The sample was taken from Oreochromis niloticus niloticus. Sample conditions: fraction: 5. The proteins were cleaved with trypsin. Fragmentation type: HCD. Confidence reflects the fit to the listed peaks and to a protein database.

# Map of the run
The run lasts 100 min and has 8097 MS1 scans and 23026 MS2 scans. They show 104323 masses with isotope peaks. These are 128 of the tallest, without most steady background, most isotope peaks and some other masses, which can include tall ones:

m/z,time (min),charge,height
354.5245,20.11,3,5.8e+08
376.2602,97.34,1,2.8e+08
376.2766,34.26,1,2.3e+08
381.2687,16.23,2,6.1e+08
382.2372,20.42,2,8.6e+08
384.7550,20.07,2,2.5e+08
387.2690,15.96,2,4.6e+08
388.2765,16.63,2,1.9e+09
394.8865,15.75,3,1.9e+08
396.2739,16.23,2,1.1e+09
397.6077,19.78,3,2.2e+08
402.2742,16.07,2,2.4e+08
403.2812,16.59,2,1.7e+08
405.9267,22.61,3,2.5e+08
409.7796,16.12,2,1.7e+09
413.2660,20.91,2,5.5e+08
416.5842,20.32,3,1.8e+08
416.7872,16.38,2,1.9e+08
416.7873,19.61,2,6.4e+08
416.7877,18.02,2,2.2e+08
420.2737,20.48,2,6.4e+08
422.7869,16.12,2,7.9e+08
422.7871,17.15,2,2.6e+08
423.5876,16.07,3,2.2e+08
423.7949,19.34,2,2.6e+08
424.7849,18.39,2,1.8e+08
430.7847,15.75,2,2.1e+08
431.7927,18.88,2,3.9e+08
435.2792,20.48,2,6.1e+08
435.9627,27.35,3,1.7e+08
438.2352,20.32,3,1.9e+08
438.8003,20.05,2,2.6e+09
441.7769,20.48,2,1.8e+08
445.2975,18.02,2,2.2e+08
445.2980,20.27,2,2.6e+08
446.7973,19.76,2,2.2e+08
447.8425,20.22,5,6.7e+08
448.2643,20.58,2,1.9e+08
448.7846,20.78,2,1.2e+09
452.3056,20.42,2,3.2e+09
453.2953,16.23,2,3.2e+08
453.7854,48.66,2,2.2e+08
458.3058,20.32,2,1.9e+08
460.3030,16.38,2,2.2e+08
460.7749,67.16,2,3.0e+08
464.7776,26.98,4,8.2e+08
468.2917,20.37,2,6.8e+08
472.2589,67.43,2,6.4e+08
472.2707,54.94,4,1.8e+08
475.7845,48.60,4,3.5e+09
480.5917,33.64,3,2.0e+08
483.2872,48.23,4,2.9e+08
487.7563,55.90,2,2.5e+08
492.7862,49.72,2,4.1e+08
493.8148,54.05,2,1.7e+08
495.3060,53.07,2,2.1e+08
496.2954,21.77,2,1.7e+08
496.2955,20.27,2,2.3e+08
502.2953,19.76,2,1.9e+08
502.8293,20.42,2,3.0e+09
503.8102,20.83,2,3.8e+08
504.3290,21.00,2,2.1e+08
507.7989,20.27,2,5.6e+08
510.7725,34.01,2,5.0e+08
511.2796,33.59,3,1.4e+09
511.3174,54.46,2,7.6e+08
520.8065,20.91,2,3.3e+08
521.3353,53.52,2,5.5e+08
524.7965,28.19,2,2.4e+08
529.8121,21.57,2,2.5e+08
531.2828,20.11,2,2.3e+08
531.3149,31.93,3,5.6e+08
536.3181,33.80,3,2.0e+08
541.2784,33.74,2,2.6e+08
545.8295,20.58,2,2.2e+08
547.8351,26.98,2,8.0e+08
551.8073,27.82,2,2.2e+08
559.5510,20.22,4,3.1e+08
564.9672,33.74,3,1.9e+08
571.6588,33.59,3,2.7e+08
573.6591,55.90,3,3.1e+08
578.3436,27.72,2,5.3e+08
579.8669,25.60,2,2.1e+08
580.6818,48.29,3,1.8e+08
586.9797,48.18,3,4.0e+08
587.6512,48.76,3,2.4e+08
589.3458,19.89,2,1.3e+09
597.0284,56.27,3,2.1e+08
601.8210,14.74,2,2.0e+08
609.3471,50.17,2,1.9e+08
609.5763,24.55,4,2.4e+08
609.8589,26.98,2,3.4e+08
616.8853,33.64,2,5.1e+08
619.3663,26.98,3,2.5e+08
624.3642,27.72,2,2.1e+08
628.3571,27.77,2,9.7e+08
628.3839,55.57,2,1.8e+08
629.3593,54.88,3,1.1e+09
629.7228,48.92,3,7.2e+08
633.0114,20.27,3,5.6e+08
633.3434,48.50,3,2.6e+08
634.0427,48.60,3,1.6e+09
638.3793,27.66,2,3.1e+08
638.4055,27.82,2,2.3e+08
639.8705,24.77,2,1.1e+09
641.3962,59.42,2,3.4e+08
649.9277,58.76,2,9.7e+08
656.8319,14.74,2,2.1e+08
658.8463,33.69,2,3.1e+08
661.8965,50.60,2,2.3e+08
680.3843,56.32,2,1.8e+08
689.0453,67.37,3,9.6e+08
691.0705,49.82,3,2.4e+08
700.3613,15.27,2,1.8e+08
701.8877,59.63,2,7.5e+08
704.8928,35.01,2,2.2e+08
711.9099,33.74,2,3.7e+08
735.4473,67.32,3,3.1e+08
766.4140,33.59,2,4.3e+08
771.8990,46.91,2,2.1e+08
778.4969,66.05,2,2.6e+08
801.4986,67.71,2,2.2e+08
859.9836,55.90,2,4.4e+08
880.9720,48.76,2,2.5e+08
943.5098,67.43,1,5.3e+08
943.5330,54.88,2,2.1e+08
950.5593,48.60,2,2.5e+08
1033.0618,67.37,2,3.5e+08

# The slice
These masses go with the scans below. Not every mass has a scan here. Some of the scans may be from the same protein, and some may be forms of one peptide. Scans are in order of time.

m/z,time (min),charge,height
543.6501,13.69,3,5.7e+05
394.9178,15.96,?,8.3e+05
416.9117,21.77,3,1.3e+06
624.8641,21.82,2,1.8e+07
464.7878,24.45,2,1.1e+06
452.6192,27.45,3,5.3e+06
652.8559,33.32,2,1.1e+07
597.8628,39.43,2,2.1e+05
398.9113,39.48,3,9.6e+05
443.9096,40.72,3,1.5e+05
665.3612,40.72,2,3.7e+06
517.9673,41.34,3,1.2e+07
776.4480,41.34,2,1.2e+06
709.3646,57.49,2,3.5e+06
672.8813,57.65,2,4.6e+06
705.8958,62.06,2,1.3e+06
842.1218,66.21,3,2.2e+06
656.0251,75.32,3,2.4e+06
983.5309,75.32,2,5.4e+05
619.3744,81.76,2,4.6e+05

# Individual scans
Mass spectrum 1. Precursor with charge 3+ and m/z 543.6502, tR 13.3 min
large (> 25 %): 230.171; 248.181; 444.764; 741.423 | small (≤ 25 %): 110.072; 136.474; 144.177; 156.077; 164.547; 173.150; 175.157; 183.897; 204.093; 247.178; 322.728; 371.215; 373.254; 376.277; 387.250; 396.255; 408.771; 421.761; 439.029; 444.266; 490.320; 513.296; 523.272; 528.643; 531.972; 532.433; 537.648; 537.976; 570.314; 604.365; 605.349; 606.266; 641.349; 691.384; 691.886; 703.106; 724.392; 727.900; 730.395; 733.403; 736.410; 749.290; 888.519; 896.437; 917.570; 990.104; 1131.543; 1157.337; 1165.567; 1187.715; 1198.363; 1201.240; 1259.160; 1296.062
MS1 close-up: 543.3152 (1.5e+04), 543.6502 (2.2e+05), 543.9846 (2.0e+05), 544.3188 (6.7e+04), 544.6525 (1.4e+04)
Peptide call: no peptide assigned

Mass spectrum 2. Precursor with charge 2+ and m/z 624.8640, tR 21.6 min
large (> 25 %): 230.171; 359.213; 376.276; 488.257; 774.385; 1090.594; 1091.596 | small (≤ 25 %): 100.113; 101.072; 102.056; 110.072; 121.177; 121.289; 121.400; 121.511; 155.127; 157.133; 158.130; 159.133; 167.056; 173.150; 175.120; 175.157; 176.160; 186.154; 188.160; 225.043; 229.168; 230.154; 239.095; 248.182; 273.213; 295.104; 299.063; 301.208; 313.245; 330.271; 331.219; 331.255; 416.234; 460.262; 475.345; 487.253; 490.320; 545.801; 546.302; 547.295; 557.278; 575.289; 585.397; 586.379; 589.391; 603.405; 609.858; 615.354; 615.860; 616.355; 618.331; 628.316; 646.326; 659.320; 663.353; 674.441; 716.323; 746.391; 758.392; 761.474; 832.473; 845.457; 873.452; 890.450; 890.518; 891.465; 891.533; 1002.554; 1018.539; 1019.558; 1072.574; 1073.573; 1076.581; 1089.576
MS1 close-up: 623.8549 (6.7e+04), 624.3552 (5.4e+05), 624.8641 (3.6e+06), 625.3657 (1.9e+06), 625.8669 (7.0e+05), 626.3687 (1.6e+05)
Peptide call: [TMT6plex]-EESAQVK[TMT6plex] [secure]
From: thioredoxin-dependent peroxiredoxin (PRDX4, A0A669BQZ1)
Interpreted peaks: 101.072 (Q immonium) | 102.056 (E immonium) | 230.171 (intact tag) | 331.219 (a1) | 359.213 (b1) | 376.276 (y1) | 460.262 (a2) | 475.345 (y2) | 488.257 (b2) | 547.295 (a3) | 557.278 (b3-H2O) | 575.289 (b3) | 585.397 (y3-H2O) | 586.379 (y3-NH3) | 603.405 (y3) | 615.860 (prec-H2O++) | 616.355 (prec-NH3++) | 618.331 (a4) | 628.316 (b4-H2O) | 646.326 (b4) | 674.441 (y4) | 746.391 (a5) | 761.474 (y5) | 774.385 (b5) | 845.457 (a6) | 873.452 (b6) | 890.518 (y6)

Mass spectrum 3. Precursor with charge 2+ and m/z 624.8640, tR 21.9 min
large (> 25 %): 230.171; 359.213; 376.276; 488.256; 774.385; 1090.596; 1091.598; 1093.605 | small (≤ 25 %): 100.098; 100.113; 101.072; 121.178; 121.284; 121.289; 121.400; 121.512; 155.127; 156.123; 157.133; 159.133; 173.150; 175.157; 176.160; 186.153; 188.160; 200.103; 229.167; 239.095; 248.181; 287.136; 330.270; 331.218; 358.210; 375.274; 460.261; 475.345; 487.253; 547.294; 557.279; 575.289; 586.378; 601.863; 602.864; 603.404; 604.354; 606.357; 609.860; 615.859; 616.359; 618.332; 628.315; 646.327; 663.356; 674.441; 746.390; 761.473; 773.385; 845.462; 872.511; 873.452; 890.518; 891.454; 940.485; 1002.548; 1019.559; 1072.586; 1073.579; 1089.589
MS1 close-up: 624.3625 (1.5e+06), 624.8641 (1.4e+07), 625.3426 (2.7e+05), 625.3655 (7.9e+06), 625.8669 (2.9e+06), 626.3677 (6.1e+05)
Same precursor as scan 2 and at about the same time. The peaks in common include scan 2's b5, b6, y1, y2, y3, y4, y5 and y6.
Peptide call: [TMT6plex]-EESAQVK[TMT6plex] [secure]
From: thioredoxin-dependent peroxiredoxin (PRDX4, A0A669BQZ1)
Interpreted peaks: 101.072 (Q immonium) | 200.103 (int. AQ) | 230.171 (intact tag) | 287.136 (int. SAQ) | 331.218 (a1) | 359.213 (b1) | 376.276 (y1) | 460.261 (a2) | 475.345 (y2) | 488.256 (b2) | 547.294 (a3) | 557.279 (b3-H2O) | 575.289 (b3) | 586.378 (y3-NH3) | 603.404 (y3) | 615.859 (prec-H2O++) | 616.359 (prec-H2O++ 13C) | 618.332 (a4) | 628.315 (b4-H2O) | 646.327 (b4) | 674.441 (y4) | 746.390 (a5) | 761.473 (y5) | 774.385 (b5) | 845.462 (a6) | 872.511 (y6-H2O) | 873.452 (b6) | 890.518 (y6)

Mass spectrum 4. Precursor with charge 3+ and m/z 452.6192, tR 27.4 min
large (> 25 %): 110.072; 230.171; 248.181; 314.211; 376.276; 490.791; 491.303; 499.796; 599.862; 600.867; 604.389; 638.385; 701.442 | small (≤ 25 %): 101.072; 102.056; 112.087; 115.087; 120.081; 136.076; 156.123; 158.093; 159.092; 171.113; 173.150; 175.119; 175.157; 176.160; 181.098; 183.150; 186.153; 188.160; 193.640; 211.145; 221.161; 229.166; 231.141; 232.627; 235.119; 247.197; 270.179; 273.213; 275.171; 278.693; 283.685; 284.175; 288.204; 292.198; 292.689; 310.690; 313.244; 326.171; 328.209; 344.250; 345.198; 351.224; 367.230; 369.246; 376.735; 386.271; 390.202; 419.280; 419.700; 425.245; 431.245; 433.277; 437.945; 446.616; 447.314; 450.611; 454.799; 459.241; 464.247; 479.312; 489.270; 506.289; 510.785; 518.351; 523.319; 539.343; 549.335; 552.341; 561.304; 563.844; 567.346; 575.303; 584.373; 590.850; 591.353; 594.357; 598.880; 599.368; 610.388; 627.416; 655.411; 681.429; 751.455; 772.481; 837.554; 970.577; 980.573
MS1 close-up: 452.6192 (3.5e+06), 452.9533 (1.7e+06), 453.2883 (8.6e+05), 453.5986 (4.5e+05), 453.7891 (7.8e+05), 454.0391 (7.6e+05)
Peptide call: [TMT6plex]-RPTAPLDK[TMT6plex] [secure]
From: Testis specific protein Y-linked (tspy, A0A669D2G0)
Interpreted peaks: 112.087 (R-NH3 immonium) | 193.640 (b1++) | 230.171 (intact tag) | 283.685 (b3-H2O++) | 284.175 (b3-NH3++) | 292.689 (b3++) | 326.171 (int. PLD) | 328.209 (b4++) | 351.224 (y4++) | 376.276 (y1) | 376.735 (b5++) | 386.271 (b1) | 433.277 (b6++) | 446.616 (prec-H2O+++) | 490.791 (b7++) | 491.303 (y2) | 567.346 (b3-NH3) | 584.373 (b3) | 604.389 (y3) | 627.416 (a4) | 638.385 (b4-NH3) | 655.411 (b4) | 701.442 (y4) | 772.481 (y5) | 970.577 (y7) | 980.573 (b7)

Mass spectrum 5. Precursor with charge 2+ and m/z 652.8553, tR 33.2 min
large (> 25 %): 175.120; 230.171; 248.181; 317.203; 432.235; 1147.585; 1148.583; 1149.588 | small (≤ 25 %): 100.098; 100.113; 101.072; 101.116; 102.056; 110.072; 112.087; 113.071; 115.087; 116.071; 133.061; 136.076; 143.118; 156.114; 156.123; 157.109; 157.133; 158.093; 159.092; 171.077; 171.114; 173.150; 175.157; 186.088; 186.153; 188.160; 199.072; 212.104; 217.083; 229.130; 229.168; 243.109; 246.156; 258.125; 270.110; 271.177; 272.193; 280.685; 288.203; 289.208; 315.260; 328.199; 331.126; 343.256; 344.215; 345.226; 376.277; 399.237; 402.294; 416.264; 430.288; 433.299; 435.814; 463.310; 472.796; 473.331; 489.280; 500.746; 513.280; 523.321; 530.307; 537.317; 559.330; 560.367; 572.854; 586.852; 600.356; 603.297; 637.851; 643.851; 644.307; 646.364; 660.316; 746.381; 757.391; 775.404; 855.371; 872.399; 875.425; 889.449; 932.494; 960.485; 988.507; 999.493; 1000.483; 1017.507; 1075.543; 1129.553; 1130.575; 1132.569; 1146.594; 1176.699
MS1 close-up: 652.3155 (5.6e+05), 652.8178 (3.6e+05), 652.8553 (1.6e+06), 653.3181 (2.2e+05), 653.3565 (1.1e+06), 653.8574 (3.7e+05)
Peptide call: [TMT6plex]-SLESENAGLR [secure]
From: Lamin A (LMNA, A0A669DZZ3)
Interpreted peaks: 102.056 (E immonium) | 112.087 (R-NH3 immonium) | 157.109 (y1-H2O) | 158.093 (y1-NH3) | 175.120 (y1) | 230.171 (intact tag) | 243.109 (int. NAG) | 271.177 (y2-NH3) | 288.203 (y2) | 289.208 (a1) | 317.203 (b1) | 328.199 (y3-NH3) | 331.126 (int. SEN) | 345.226 (y3) | 399.237 (y4-NH3) | 402.294 (a2) | 416.264 (y4) | 430.288 (b2) | 513.280 (y5-NH3) | 530.307 (y5) | 559.330 (b3) | 643.851 (prec-H2O++) | 646.364 (b4) | 746.381 (y7) | 757.391 (b5-H2O) | 775.404 (b5) | 875.425 (y8) | 889.449 (b6) | 932.494 (a7) | 960.485 (b7) | 988.507 (y9) | 999.493 (b8-H2O) | 1000.483 (b8-NH3) | 1017.507 (b8)

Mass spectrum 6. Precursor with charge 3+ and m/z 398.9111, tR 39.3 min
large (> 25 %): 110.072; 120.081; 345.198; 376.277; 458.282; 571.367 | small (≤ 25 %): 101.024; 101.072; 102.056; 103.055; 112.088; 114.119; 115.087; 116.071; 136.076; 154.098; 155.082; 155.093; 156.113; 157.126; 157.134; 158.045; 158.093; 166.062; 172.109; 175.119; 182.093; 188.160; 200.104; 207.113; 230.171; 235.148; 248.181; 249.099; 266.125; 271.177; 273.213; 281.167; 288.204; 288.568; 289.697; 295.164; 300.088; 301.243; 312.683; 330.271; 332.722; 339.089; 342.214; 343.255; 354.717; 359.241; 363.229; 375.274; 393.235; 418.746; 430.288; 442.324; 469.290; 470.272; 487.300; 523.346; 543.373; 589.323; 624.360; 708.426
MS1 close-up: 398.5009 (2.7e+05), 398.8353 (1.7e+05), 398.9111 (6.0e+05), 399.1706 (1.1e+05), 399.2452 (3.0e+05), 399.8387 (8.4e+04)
Peptide call: [TMT6plex]-DLLHQAIR [secure]
From: Tumor necrosis factor alpha-induced protein 8-like protein 1 (TNFAIP8L1, A0A669D077)
Interpreted peaks: 101.072 (Q immonium) | 110.072 (H immonium) | 112.088 (R-NH3 immonium) | 158.093 (y1-NH3) | 172.109 (int. QA-CO) | 175.119 (y1) | 200.104 (int. QA) | 230.171 (intact tag) | 266.125 (int. HQ) | 271.177 (y2-NH3) | 288.204 (y2) | 312.683 (y5++) | 342.214 (y3-NH3) | 345.198 (b1) | 354.717 (b4++) | 359.241 (y3) | 393.235 (prec-NH3+++) | 418.746 (b5++) | 430.288 (a2) | 458.282 (b2) | 469.290 (y4-H2O) | 470.272 (y4-NH3) | 487.300 (y4) | 543.373 (a3) | 571.367 (b3) | 624.360 (y5) | 708.426 (b4)

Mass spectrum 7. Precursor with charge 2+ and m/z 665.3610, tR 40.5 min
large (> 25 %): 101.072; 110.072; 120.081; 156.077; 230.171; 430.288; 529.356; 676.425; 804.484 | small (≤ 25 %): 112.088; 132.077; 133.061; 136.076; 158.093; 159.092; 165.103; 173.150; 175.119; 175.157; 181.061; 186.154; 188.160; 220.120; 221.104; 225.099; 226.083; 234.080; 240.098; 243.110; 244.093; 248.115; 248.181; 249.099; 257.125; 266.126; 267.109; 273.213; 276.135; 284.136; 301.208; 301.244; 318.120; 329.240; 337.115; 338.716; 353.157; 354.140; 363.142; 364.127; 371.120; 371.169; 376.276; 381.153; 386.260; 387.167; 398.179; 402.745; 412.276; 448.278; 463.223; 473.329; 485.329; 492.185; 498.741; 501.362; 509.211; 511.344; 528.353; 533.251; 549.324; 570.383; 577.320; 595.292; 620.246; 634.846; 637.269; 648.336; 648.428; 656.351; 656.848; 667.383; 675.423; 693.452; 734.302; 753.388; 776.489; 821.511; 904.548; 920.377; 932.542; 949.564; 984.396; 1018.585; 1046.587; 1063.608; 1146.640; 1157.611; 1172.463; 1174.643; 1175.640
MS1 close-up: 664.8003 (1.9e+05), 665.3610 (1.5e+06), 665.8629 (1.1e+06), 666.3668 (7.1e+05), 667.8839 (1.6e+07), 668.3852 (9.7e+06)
Peptide call: [TMT6plex]-VTVFQQNQH [secure]
From: Phosphoglucomutase 1 (efcab7, A0A669DU65)
Interpreted peaks: 101.072 (Q immonium) | 110.072 (H immonium) | 120.081 (F immonium) | 156.077 (y1) | 230.171 (intact tag) | 243.110 (int. QN) | 257.125 (int. QQ) | 266.126 (y2-H2O) | 267.109 (y2-NH3) | 276.135 (int. FQ) | 284.136 (y2) | 301.244 (a1) | 329.240 (b1) | 371.169 (int. QQN) | 381.153 (y3-NH3) | 398.179 (y3) | 412.276 (b2-H2O) | 430.288 (b2) | 501.362 (a3) | 509.211 (y4-NH3) | 511.344 (b3-H2O) | 529.356 (b3) | 637.269 (y5-NH3) | 648.428 (a4) | 656.351 (prec-H2O++) | 656.848 (prec-NH3++) | 676.425 (b4) | 776.489 (a5) | 804.484 (b5) | 904.548 (a6) | 932.542 (b6) | 1018.585 (a7) | 1046.587 (b7) | 1157.611 (b8-NH3) | 1174.643 (b8) | 1175.640 (b8 13C)

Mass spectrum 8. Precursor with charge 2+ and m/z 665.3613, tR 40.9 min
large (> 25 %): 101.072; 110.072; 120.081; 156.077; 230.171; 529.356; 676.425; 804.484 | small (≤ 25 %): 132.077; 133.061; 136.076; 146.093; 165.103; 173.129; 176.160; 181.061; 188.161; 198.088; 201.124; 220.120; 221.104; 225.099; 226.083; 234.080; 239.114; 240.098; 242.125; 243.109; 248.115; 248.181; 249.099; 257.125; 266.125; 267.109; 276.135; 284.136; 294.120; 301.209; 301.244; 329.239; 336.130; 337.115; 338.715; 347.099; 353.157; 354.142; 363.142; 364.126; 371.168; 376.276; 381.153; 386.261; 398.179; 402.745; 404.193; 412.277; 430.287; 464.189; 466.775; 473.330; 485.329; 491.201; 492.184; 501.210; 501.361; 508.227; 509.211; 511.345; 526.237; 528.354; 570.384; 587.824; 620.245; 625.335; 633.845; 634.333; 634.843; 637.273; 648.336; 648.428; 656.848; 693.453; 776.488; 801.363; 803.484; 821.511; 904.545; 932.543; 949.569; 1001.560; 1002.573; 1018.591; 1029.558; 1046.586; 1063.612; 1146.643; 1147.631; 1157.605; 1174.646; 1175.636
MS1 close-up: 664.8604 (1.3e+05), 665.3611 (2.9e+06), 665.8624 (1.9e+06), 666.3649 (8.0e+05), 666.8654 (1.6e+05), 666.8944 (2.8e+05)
Same precursor as scan 7 and at about the same time. The peaks in common include scan 7's b4, b5, b6, b7, b8, y1, y2 and y3.
Peptide call: [TMT6plex]-VTVFQQNQH [secure]
From: Phosphoglucomutase 1 (efcab7, A0A669DU65)
Interpreted peaks: 101.072 (Q immonium) | 110.072 (H immonium) | 120.081 (F immonium) | 156.077 (y1) | 173.129 (int. TV-CO) | 201.124 (int. TV) | 230.171 (intact tag) | 243.109 (int. QN) | 257.125 (int. QQ) | 266.125 (y2-H2O) | 267.109 (y2-NH3) | 276.135 (int. FQ) | 284.136 (y2) | 301.244 (a1) | 329.239 (b1) | 371.168 (int. QQN) | 381.153 (y3-NH3) | 398.179 (y3) | 404.193 (int. FQQ) | 412.277 (b2-H2O) | 430.287 (b2) | 501.361 (a3) | 508.227 (y4-H2O) | 509.211 (y4-NH3) | 511.345 (b3-H2O) | 526.237 (y4) | 529.356 (b3) | 637.273 (y5-NH3) | 648.428 (a4) | 656.848 (prec-NH3++) | 676.425 (b4) | 776.488 (a5) | 801.363 (y6) | 804.484 (b5) | 904.545 (a6) | 932.543 (b6) | 1018.591 (a7) | 1029.558 (b7-NH3) | 1046.586 (b7) | 1146.643 (a8) | 1174.646 (b8)

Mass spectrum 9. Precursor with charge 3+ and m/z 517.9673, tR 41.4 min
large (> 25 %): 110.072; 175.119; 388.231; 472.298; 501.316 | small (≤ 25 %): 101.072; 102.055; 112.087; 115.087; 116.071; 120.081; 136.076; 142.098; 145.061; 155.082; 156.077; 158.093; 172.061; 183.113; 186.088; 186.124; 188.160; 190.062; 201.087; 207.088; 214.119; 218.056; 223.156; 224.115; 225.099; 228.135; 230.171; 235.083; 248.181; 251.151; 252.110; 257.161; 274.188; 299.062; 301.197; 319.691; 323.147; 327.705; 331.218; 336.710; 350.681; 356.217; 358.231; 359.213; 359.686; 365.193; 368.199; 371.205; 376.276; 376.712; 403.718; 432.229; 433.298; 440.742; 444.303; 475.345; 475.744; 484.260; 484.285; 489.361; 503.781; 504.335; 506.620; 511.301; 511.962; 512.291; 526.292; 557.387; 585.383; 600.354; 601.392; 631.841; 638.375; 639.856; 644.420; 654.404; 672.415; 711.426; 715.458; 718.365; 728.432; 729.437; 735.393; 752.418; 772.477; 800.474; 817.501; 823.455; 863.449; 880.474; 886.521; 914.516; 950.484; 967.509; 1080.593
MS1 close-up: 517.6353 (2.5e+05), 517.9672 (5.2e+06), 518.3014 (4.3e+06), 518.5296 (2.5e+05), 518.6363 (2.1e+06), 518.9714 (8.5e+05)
Peptide call: [TMT6plex]-ELLSGANHINVR [secure]
From: Phosphoglucomutase 1 (efcab7, A0A669DU65)
Interpreted peaks: 102.055 (E immonium) | 110.072 (H immonium) | 112.087 (R-NH3 immonium) | 145.061 (int. SG) | 158.093 (y1-NH3) | 175.119 (y1) | 186.088 (int. AN) | 186.124 (int. NV-CO) | 214.119 (int. NV) | 223.156 (int. HI-CO) | 224.115 (int. NH-CO) | 228.135 (int. IN) | 230.171 (intact tag) | 251.151 (int. HI) | 252.110 (int. NH) | 257.161 (y2-NH3) | 274.188 (y2) | 319.691 (y5++) | 323.147 (int. ANH) | 331.218 (a1) | 359.213 (b1) | 365.193 (int. NHI) | 368.199 (y6-NH3++) | 371.205 (y3-NH3) | 376.712 (y6++) | 388.231 (y3) | 403.718 (y7-NH3++) | 432.229 (y8-NH3++) | 440.742 (y8++) | 444.303 (a2) | 472.298 (b2) | 475.744 (y9-NH3++) | 484.260 (y9++) | 484.285 (y4-NH3) | 501.316 (y4) | 511.962 (prec-H2O+++) | 512.291 (prec-NH3+++) | 526.292 (b8++) | 557.387 (a3) | 585.383 (b3) | 638.375 (y5) | 639.856 (b10++) | 644.420 (a4) | 654.404 (b4-H2O) | 672.415 (b4) | 711.426 (b5-H2O) | 729.437 (b5) | 735.393 (y6-NH3) | 752.418 (y6) | 772.477 (a6) | 800.474 (b6) | 823.455 (y7) | 863.449 (y8-NH3) | 880.474 (y8) | 886.521 (a7) | 914.516 (b7) | 950.484 (y9-NH3) | 967.509 (y9) | 1080.593 (y10)

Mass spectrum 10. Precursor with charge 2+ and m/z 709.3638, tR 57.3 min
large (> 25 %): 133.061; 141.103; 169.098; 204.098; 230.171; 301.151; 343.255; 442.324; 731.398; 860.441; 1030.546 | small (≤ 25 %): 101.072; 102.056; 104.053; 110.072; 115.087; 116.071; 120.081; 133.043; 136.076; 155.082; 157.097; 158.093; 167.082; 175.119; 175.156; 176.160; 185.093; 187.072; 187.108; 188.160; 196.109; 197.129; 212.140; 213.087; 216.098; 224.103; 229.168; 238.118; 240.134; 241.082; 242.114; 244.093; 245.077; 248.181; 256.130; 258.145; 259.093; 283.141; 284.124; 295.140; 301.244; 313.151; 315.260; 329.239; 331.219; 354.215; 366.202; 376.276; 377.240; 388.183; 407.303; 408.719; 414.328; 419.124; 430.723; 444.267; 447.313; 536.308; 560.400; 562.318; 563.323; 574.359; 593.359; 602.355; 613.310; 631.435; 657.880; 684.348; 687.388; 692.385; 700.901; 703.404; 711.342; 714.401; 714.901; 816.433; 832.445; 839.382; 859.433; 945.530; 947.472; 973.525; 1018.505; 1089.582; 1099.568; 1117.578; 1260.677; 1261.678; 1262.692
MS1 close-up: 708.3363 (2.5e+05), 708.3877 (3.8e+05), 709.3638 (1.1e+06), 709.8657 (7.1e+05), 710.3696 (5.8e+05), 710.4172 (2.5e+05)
Peptide call: [TMT6plex]-IVC[Carbamidomethyl]EELGSPAN [secure]
From: Phosphoglucomutase 1 (efcab7, A0A669DU65)
Interpreted peaks: 102.056 (E immonium) | 133.043 (C(cam) immonium) | 133.061 (y1) | 187.072 (y2-NH3) | 204.098 (y2) | 224.103 (int. GSP-H2O) | 230.171 (intact tag) | 238.118 (int. SPA-H2O) | 240.134 (int. LGS-H2O) | 242.114 (int. GSP) | 256.130 (int. SPA) | 258.145 (int. LGS) | 283.141 (y3-H2O) | 284.124 (y3-NH3) | 301.151 (y3) | 313.151 (int. GSPA) | 315.260 (a1) | 343.255 (b1) | 388.183 (y4) | 414.328 (a2) | 419.124 (int. C[Carbamidomethyl]EE) | 442.324 (b2) | 574.359 (a3) | 602.355 (b3) | 703.404 (a4) | 731.398 (b4) | 832.445 (a5) | 860.441 (b5) | 945.530 (a6) | 973.525 (b6) | 1030.546 (b7) | 1089.582 (a8) | 1099.568 (b8-H2O) | 1117.578 (b8)

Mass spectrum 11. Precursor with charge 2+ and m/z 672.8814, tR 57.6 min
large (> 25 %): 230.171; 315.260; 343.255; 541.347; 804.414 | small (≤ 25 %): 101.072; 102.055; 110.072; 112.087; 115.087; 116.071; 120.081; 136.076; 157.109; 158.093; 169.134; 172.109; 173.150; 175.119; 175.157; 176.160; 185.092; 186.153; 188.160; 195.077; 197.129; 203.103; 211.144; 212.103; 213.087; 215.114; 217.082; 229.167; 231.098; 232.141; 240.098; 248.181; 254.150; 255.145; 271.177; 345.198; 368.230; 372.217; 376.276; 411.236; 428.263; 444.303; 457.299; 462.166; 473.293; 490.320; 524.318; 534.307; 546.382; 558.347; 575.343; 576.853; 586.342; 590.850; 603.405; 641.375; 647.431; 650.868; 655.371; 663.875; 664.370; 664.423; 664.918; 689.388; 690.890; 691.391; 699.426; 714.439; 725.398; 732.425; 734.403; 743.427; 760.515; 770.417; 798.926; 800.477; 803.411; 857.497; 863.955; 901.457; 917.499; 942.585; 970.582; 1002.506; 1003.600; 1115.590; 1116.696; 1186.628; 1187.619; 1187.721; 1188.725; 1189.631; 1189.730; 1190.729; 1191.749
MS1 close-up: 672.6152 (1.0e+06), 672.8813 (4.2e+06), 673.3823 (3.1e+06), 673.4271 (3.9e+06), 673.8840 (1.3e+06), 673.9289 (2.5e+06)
Peptide call: [TMT6plex]-ITMNDLPVGR [secure]
From: thioredoxin-dependent peroxiredoxin (PRDX4, A0A669BQZ1)
Interpreted peaks: 112.087 (R-NH3 immonium) | 157.109 (y1-H2O) | 158.093 (y1-NH3) | 175.119 (y1) | 215.114 (y2-NH3) | 230.171 (intact tag) | 232.141 (y2) | 254.150 (int. PVG) | 271.177 (y5++) | 315.260 (a1) | 343.255 (b1) | 411.236 (y4-NH3) | 428.263 (y4) | 444.303 (b2) | 462.166 (int. TMND) | 524.318 (y5-NH3) | 541.347 (y5) | 575.343 (b3) | 663.875 (prec-H2O++) | 664.370 (prec-NH3++) | 689.388 (b4) | 770.417 (y7) | 804.414 (b5) | 901.457 (y8) | 917.499 (b6) | 1002.506 (y9)

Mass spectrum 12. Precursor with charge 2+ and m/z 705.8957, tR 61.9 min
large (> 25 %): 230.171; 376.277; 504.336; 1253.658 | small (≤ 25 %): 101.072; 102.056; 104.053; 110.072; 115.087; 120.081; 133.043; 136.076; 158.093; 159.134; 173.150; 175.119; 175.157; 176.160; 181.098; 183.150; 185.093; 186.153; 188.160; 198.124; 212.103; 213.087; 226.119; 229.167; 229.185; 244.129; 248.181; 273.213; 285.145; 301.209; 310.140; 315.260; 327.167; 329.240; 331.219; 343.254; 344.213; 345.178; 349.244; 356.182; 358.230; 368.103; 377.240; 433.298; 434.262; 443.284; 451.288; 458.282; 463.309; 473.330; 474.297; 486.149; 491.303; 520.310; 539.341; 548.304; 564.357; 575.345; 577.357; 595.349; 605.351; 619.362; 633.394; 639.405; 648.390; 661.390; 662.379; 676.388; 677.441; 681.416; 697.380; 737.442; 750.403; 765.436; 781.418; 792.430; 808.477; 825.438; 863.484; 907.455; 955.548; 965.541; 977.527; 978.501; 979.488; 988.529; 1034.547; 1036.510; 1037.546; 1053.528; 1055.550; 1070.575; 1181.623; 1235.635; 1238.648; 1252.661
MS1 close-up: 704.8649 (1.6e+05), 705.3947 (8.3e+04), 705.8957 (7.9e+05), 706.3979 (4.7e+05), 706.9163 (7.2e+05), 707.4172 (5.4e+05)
Peptide call: [TMT6plex]-FGNLMDAGK[TMT6plex] [secure]
From: Phosphoglucomutase 1 (efcab7, A0A669DU65)
Interpreted peaks: 104.053 (M immonium) | 120.081 (F immonium) | 230.171 (intact tag) | 349.244 (a1) | 376.277 (y1) | 377.240 (b1) | 433.298 (y2) | 434.262 (b2) | 504.336 (y3) | 520.310 (a3) | 548.304 (b3) | 619.362 (y4) | 633.394 (a4) | 661.390 (b4) | 697.380 (prec-NH3++) | 750.403 (y5) | 792.430 (b5) | 863.484 (y6) | 907.455 (b6) | 977.527 (y7) | 978.501 (b7) | 1034.547 (y8)

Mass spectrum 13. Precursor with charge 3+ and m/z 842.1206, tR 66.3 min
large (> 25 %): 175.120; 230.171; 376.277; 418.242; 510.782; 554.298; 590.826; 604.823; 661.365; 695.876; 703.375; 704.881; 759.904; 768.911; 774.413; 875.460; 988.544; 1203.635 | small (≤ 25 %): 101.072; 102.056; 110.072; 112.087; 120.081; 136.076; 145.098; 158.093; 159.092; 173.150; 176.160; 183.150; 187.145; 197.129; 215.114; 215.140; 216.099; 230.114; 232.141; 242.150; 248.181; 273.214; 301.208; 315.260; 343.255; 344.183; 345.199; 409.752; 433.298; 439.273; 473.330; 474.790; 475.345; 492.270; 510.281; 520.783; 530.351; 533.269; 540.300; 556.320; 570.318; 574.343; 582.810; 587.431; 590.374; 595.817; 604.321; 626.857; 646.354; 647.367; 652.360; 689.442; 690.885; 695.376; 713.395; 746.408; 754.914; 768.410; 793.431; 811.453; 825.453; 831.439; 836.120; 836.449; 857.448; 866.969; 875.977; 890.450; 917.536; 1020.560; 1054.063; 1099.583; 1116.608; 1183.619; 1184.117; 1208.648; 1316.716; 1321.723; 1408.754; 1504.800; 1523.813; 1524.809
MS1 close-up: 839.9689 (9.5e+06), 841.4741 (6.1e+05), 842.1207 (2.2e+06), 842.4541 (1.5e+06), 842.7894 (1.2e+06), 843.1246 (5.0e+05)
Peptide call: [TMT6plex]-K[TMT6plex]AC[Carbamidomethyl]SDSTLSQITAGLDSVGR [secure]
From: Guanine nucleotide binding protein (G protein), beta polypeptide 4b (GNB4, I3IZQ2)
Interpreted peaks: 101.072 (Q immonium) | 112.087 (R-NH3 immonium) | 158.093 (y1-NH3) | 175.120 (y1) | 187.145 (int. TL-CO) | 197.129 (int. TL-H2O) | 215.114 (y2-NH3) | 215.140 (int. TL) | 216.099 (int. SQ) | 230.114 (int. TAG) | 230.171 (intact tag) | 232.141 (y2) | 242.150 (int. QI) | 409.752 (b3++) | 418.242 (y4) | 510.782 (b5++) | 533.269 (y5) | 554.298 (b6++) | 587.431 (b1) | 595.817 (b7-H2O++) | 604.823 (b7++) | 646.354 (y6) | 652.360 (b8-H2O++) | 661.365 (b8++) | 695.876 (b9-H2O++) | 703.375 (y7) | 704.881 (b9++) | 759.904 (b10-H2O++) | 768.911 (b10++) | 774.413 (y8) | 825.453 (b11++) | 836.120 (prec-H2O+++) | 836.449 (prec-NH3+++) | 857.448 (y9-H2O) | 866.969 (b12-H2O++) | 875.460 (y9) | 875.977 (b12++) | 988.544 (y10) | 1020.560 (b5) | 1054.063 (b16++) | 1099.583 (y11-NH3) | 1116.608 (y11) | 1203.635 (y12) | 1208.648 (b7) | 1316.716 (y13) | 1321.723 (b8) | 1408.754 (b9) | 1504.800 (y15)

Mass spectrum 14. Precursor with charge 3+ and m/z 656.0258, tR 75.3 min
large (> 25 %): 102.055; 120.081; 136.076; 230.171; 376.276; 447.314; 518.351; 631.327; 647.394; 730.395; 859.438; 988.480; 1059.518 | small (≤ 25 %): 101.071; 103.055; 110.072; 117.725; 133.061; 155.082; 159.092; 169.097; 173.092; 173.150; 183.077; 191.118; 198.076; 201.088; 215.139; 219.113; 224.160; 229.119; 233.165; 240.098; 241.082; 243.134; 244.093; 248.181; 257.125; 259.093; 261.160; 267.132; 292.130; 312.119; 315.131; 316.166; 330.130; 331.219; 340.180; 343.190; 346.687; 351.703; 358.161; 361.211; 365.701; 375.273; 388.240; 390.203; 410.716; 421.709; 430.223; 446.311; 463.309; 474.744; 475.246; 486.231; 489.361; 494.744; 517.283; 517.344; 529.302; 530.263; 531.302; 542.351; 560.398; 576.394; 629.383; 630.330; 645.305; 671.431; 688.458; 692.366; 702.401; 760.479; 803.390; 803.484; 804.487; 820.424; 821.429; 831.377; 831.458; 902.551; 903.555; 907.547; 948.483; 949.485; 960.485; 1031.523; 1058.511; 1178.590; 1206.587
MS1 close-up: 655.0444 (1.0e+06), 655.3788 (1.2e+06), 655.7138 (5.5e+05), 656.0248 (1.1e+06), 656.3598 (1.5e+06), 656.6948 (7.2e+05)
Peptide call: [TMT6plex]-TGENVEEAFLEAAK[TMT6plex] [secure]
From: Ras-related protein Rab-14 (LOC100697822, I3IVR9)
Interpreted peaks: 102.055 (E immonium) | 120.081 (F immonium) | 173.092 (int. EA-CO) | 183.077 (int. EA-H2O) | 191.118 (int. AF-CO) | 201.088 (int. EA) | 215.139 (int. LE-CO) | 219.113 (int. AF) | 224.160 (y2++) | 229.119 (int. VE) | 230.171 (intact tag) | 233.165 (int. FL-CO) | 241.082 (int. EE-H2O) | 243.134 (int. LE) | 244.093 (int. EN) | 259.093 (int. EE) | 261.160 (int. FL) | 312.119 (int. EEA-H2O) | 330.130 (int. EEA) | 331.219 (b1) | 358.161 (int. VEE) | 376.276 (y1) | 388.240 (b2) | 390.203 (int. FLE) | 447.314 (y2) | 517.283 (b3) | 518.351 (y3) | 629.383 (y4-H2O) | 631.327 (b4) | 647.394 (y4) | 702.401 (a5) | 730.395 (b5) | 760.479 (y5) | 859.438 (b6) | 907.547 (y6) | 960.485 (a7) | 988.480 (b7) | 1031.523 (a8) | 1059.518 (b8) | 1178.590 (a9) | 1206.587 (b9)
Likely co-fragmented peptide: [TMT6plex]-MPAYQQLVDQAIK[TMT6plex] (3+, m/z 655.04): 489.361 (y2) | 529.302 (b3) | 560.398 (y3) | 688.458 (y4) | 692.366 (b4) | 803.484 (y5) | 820.424 (b5) | 902.551 (y6) | 948.483 (b6)

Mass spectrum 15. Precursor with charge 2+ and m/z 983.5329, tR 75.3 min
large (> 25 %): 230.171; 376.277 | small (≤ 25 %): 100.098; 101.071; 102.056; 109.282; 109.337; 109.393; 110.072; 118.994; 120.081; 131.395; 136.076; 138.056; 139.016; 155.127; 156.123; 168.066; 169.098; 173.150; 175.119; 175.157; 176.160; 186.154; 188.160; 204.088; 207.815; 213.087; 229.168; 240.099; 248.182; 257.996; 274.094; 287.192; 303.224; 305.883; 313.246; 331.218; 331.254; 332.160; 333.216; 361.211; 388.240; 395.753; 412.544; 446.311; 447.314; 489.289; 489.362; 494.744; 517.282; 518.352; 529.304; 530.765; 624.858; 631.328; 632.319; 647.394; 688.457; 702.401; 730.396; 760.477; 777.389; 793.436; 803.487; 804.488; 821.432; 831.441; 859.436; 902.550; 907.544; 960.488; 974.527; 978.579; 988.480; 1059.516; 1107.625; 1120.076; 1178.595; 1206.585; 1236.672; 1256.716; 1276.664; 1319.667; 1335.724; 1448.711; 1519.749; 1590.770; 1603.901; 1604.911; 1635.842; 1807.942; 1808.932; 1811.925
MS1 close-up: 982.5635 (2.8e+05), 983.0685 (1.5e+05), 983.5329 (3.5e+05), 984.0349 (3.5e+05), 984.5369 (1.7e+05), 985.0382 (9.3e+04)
Same neutral mass as scan 14, in a different charge state and at about the same time. The peaks in common include scan 14's b8, b9, y1, y2, y3, y4, y5 and y6.
Peptide call: [TMT6plex]-TGENVEEAFLEAAK[TMT6plex] [secure]
From: Ras-related protein Rab-14 (LOC100697822, I3IVR9)
Interpreted peaks: 102.056 (E immonium) | 120.081 (F immonium) | 230.171 (intact tag) | 303.224 (a1) | 331.218 (b1) | 376.277 (y1) | 388.240 (b2) | 447.314 (y2) | 489.289 (a3) | 517.282 (b3) | 518.352 (y3) | 631.328 (b4) | 647.394 (y4) | 702.401 (a5) | 730.396 (b5) | 760.477 (y5) | 831.441 (a6) | 859.436 (b6) | 907.544 (y6) | 960.488 (a7) | 974.527 (prec-H2O++) | 978.579 (y7) | 988.480 (b7) | 1059.516 (b8) | 1107.625 (y8) | 1178.595 (a9) | 1206.585 (b9) | 1236.672 (y9) | 1319.667 (b10) | 1448.711 (b11) | 1519.749 (b12) | 1635.842 (y13)
Likely co-fragmented peptide: [TMT6plex]-MPAYQQLVDQAIK[TMT6plex] (2+, m/z 982.06): 489.362 (y2) | 529.304 (b3) | 688.457 (y4) | 803.487 (y5) | 902.550 (y6)

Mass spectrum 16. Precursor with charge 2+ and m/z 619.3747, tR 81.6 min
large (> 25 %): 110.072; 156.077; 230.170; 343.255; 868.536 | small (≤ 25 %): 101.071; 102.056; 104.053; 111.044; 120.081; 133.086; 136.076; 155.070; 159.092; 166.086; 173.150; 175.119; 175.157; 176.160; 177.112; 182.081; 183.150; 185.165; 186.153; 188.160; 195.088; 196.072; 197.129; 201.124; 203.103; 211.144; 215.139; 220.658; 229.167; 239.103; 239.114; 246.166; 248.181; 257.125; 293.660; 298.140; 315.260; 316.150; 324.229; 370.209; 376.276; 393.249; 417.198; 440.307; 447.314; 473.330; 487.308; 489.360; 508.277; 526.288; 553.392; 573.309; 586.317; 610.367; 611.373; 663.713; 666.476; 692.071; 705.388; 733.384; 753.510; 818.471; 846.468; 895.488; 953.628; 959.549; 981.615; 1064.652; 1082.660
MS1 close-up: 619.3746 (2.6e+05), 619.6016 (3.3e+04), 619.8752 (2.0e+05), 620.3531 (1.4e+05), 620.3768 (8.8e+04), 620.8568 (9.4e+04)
Peptide call: [TMT6plex]-IPLLSDLTH [secure]
From: thioredoxin-dependent peroxiredoxin (PRDX4, A0A669BQZ1)
Interpreted peaks: 110.072 (H immonium) | 156.077 (y1) | 183.150 (int. PL-CO) | 197.129 (int. LT-H2O) | 201.124 (int. LS) | 211.144 (int. PL) | 215.139 (int. LT) | 230.170 (intact tag) | 239.114 (y2-H2O) | 257.125 (y2) | 298.140 (int. LSD-H2O) | 315.260 (a1) | 316.150 (int. LSD) | 324.229 (int. PLL) | 343.255 (b1) | 370.209 (y3) | 417.198 (int. SDLT) | 440.307 (b2) | 526.288 (int. PLLSD) | 553.392 (b3) | 610.367 (prec-H2O++) | 666.476 (b4) | 753.510 (b5) | 868.536 (b6) | 895.488 (y8) | 953.628 (a7) | 981.615 (b7) | 1064.652 (b8-H2O) | 1082.660 (b8)

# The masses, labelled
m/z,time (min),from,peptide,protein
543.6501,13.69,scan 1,unknown,-
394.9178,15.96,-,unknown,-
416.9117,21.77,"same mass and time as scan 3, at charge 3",[TMT6plex]-EESAQVK[TMT6plex],PRDX4
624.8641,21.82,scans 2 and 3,[TMT6plex]-EESAQVK[TMT6plex],PRDX4
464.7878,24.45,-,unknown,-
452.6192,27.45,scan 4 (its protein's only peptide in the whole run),[TMT6plex]-RPTAPLDK[TMT6plex],tspy (rests on one peptide)
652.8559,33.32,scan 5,[TMT6plex]-SLESENAGLR,LMNA
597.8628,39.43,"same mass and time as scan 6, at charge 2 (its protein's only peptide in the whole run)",[TMT6plex]-DLLHQAIR,TNFAIP8L1 (rests on one peptide)
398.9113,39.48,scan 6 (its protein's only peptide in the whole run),[TMT6plex]-DLLHQAIR,TNFAIP8L1 (rests on one peptide)
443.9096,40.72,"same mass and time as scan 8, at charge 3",[TMT6plex]-VTVFQQNQH,efcab7
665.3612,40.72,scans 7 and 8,[TMT6plex]-VTVFQQNQH,efcab7
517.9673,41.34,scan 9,[TMT6plex]-ELLSGANHINVR,efcab7
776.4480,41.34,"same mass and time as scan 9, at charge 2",[TMT6plex]-ELLSGANHINVR,efcab7
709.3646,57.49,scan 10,[TMT6plex]-IVC[Carbamidomethyl]EELGSPAN,efcab7
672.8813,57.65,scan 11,[TMT6plex]-ITMNDLPVGR,PRDX4
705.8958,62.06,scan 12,[TMT6plex]-FGNLMDAGK[TMT6plex],efcab7
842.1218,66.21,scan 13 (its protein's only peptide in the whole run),[TMT6plex]-K[TMT6plex]AC[Carbamidomethyl]SDSTLSQITAGLDSVGR,GNB4 (rests on one peptide)
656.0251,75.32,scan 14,[TMT6plex]-TGENVEEAFLEAAK[TMT6plex],Ras-related protein Rab-14 (I3IVR9)
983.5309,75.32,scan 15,[TMT6plex]-TGENVEEAFLEAAK[TMT6plex],Ras-related protein Rab-14 (I3IVR9)
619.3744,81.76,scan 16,[TMT6plex]-IPLLSDLTH,PRDX4

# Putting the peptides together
- Scans 2, 3, 11 and 16: 3 peptides of thioredoxin-dependent peroxiredoxin (PRDX4, A0A669BQZ1). These scans cover residues 31-37, 164-172 and 204-213 of its 261 residues.
- Scans 7, 8, 9, 10 and 12: 4 peptides of Phosphoglucomutase 1 (efcab7, A0A669DU65). These scans cover residues 37-45, 220-231, 246-256 and 372-380 of its 572 residues.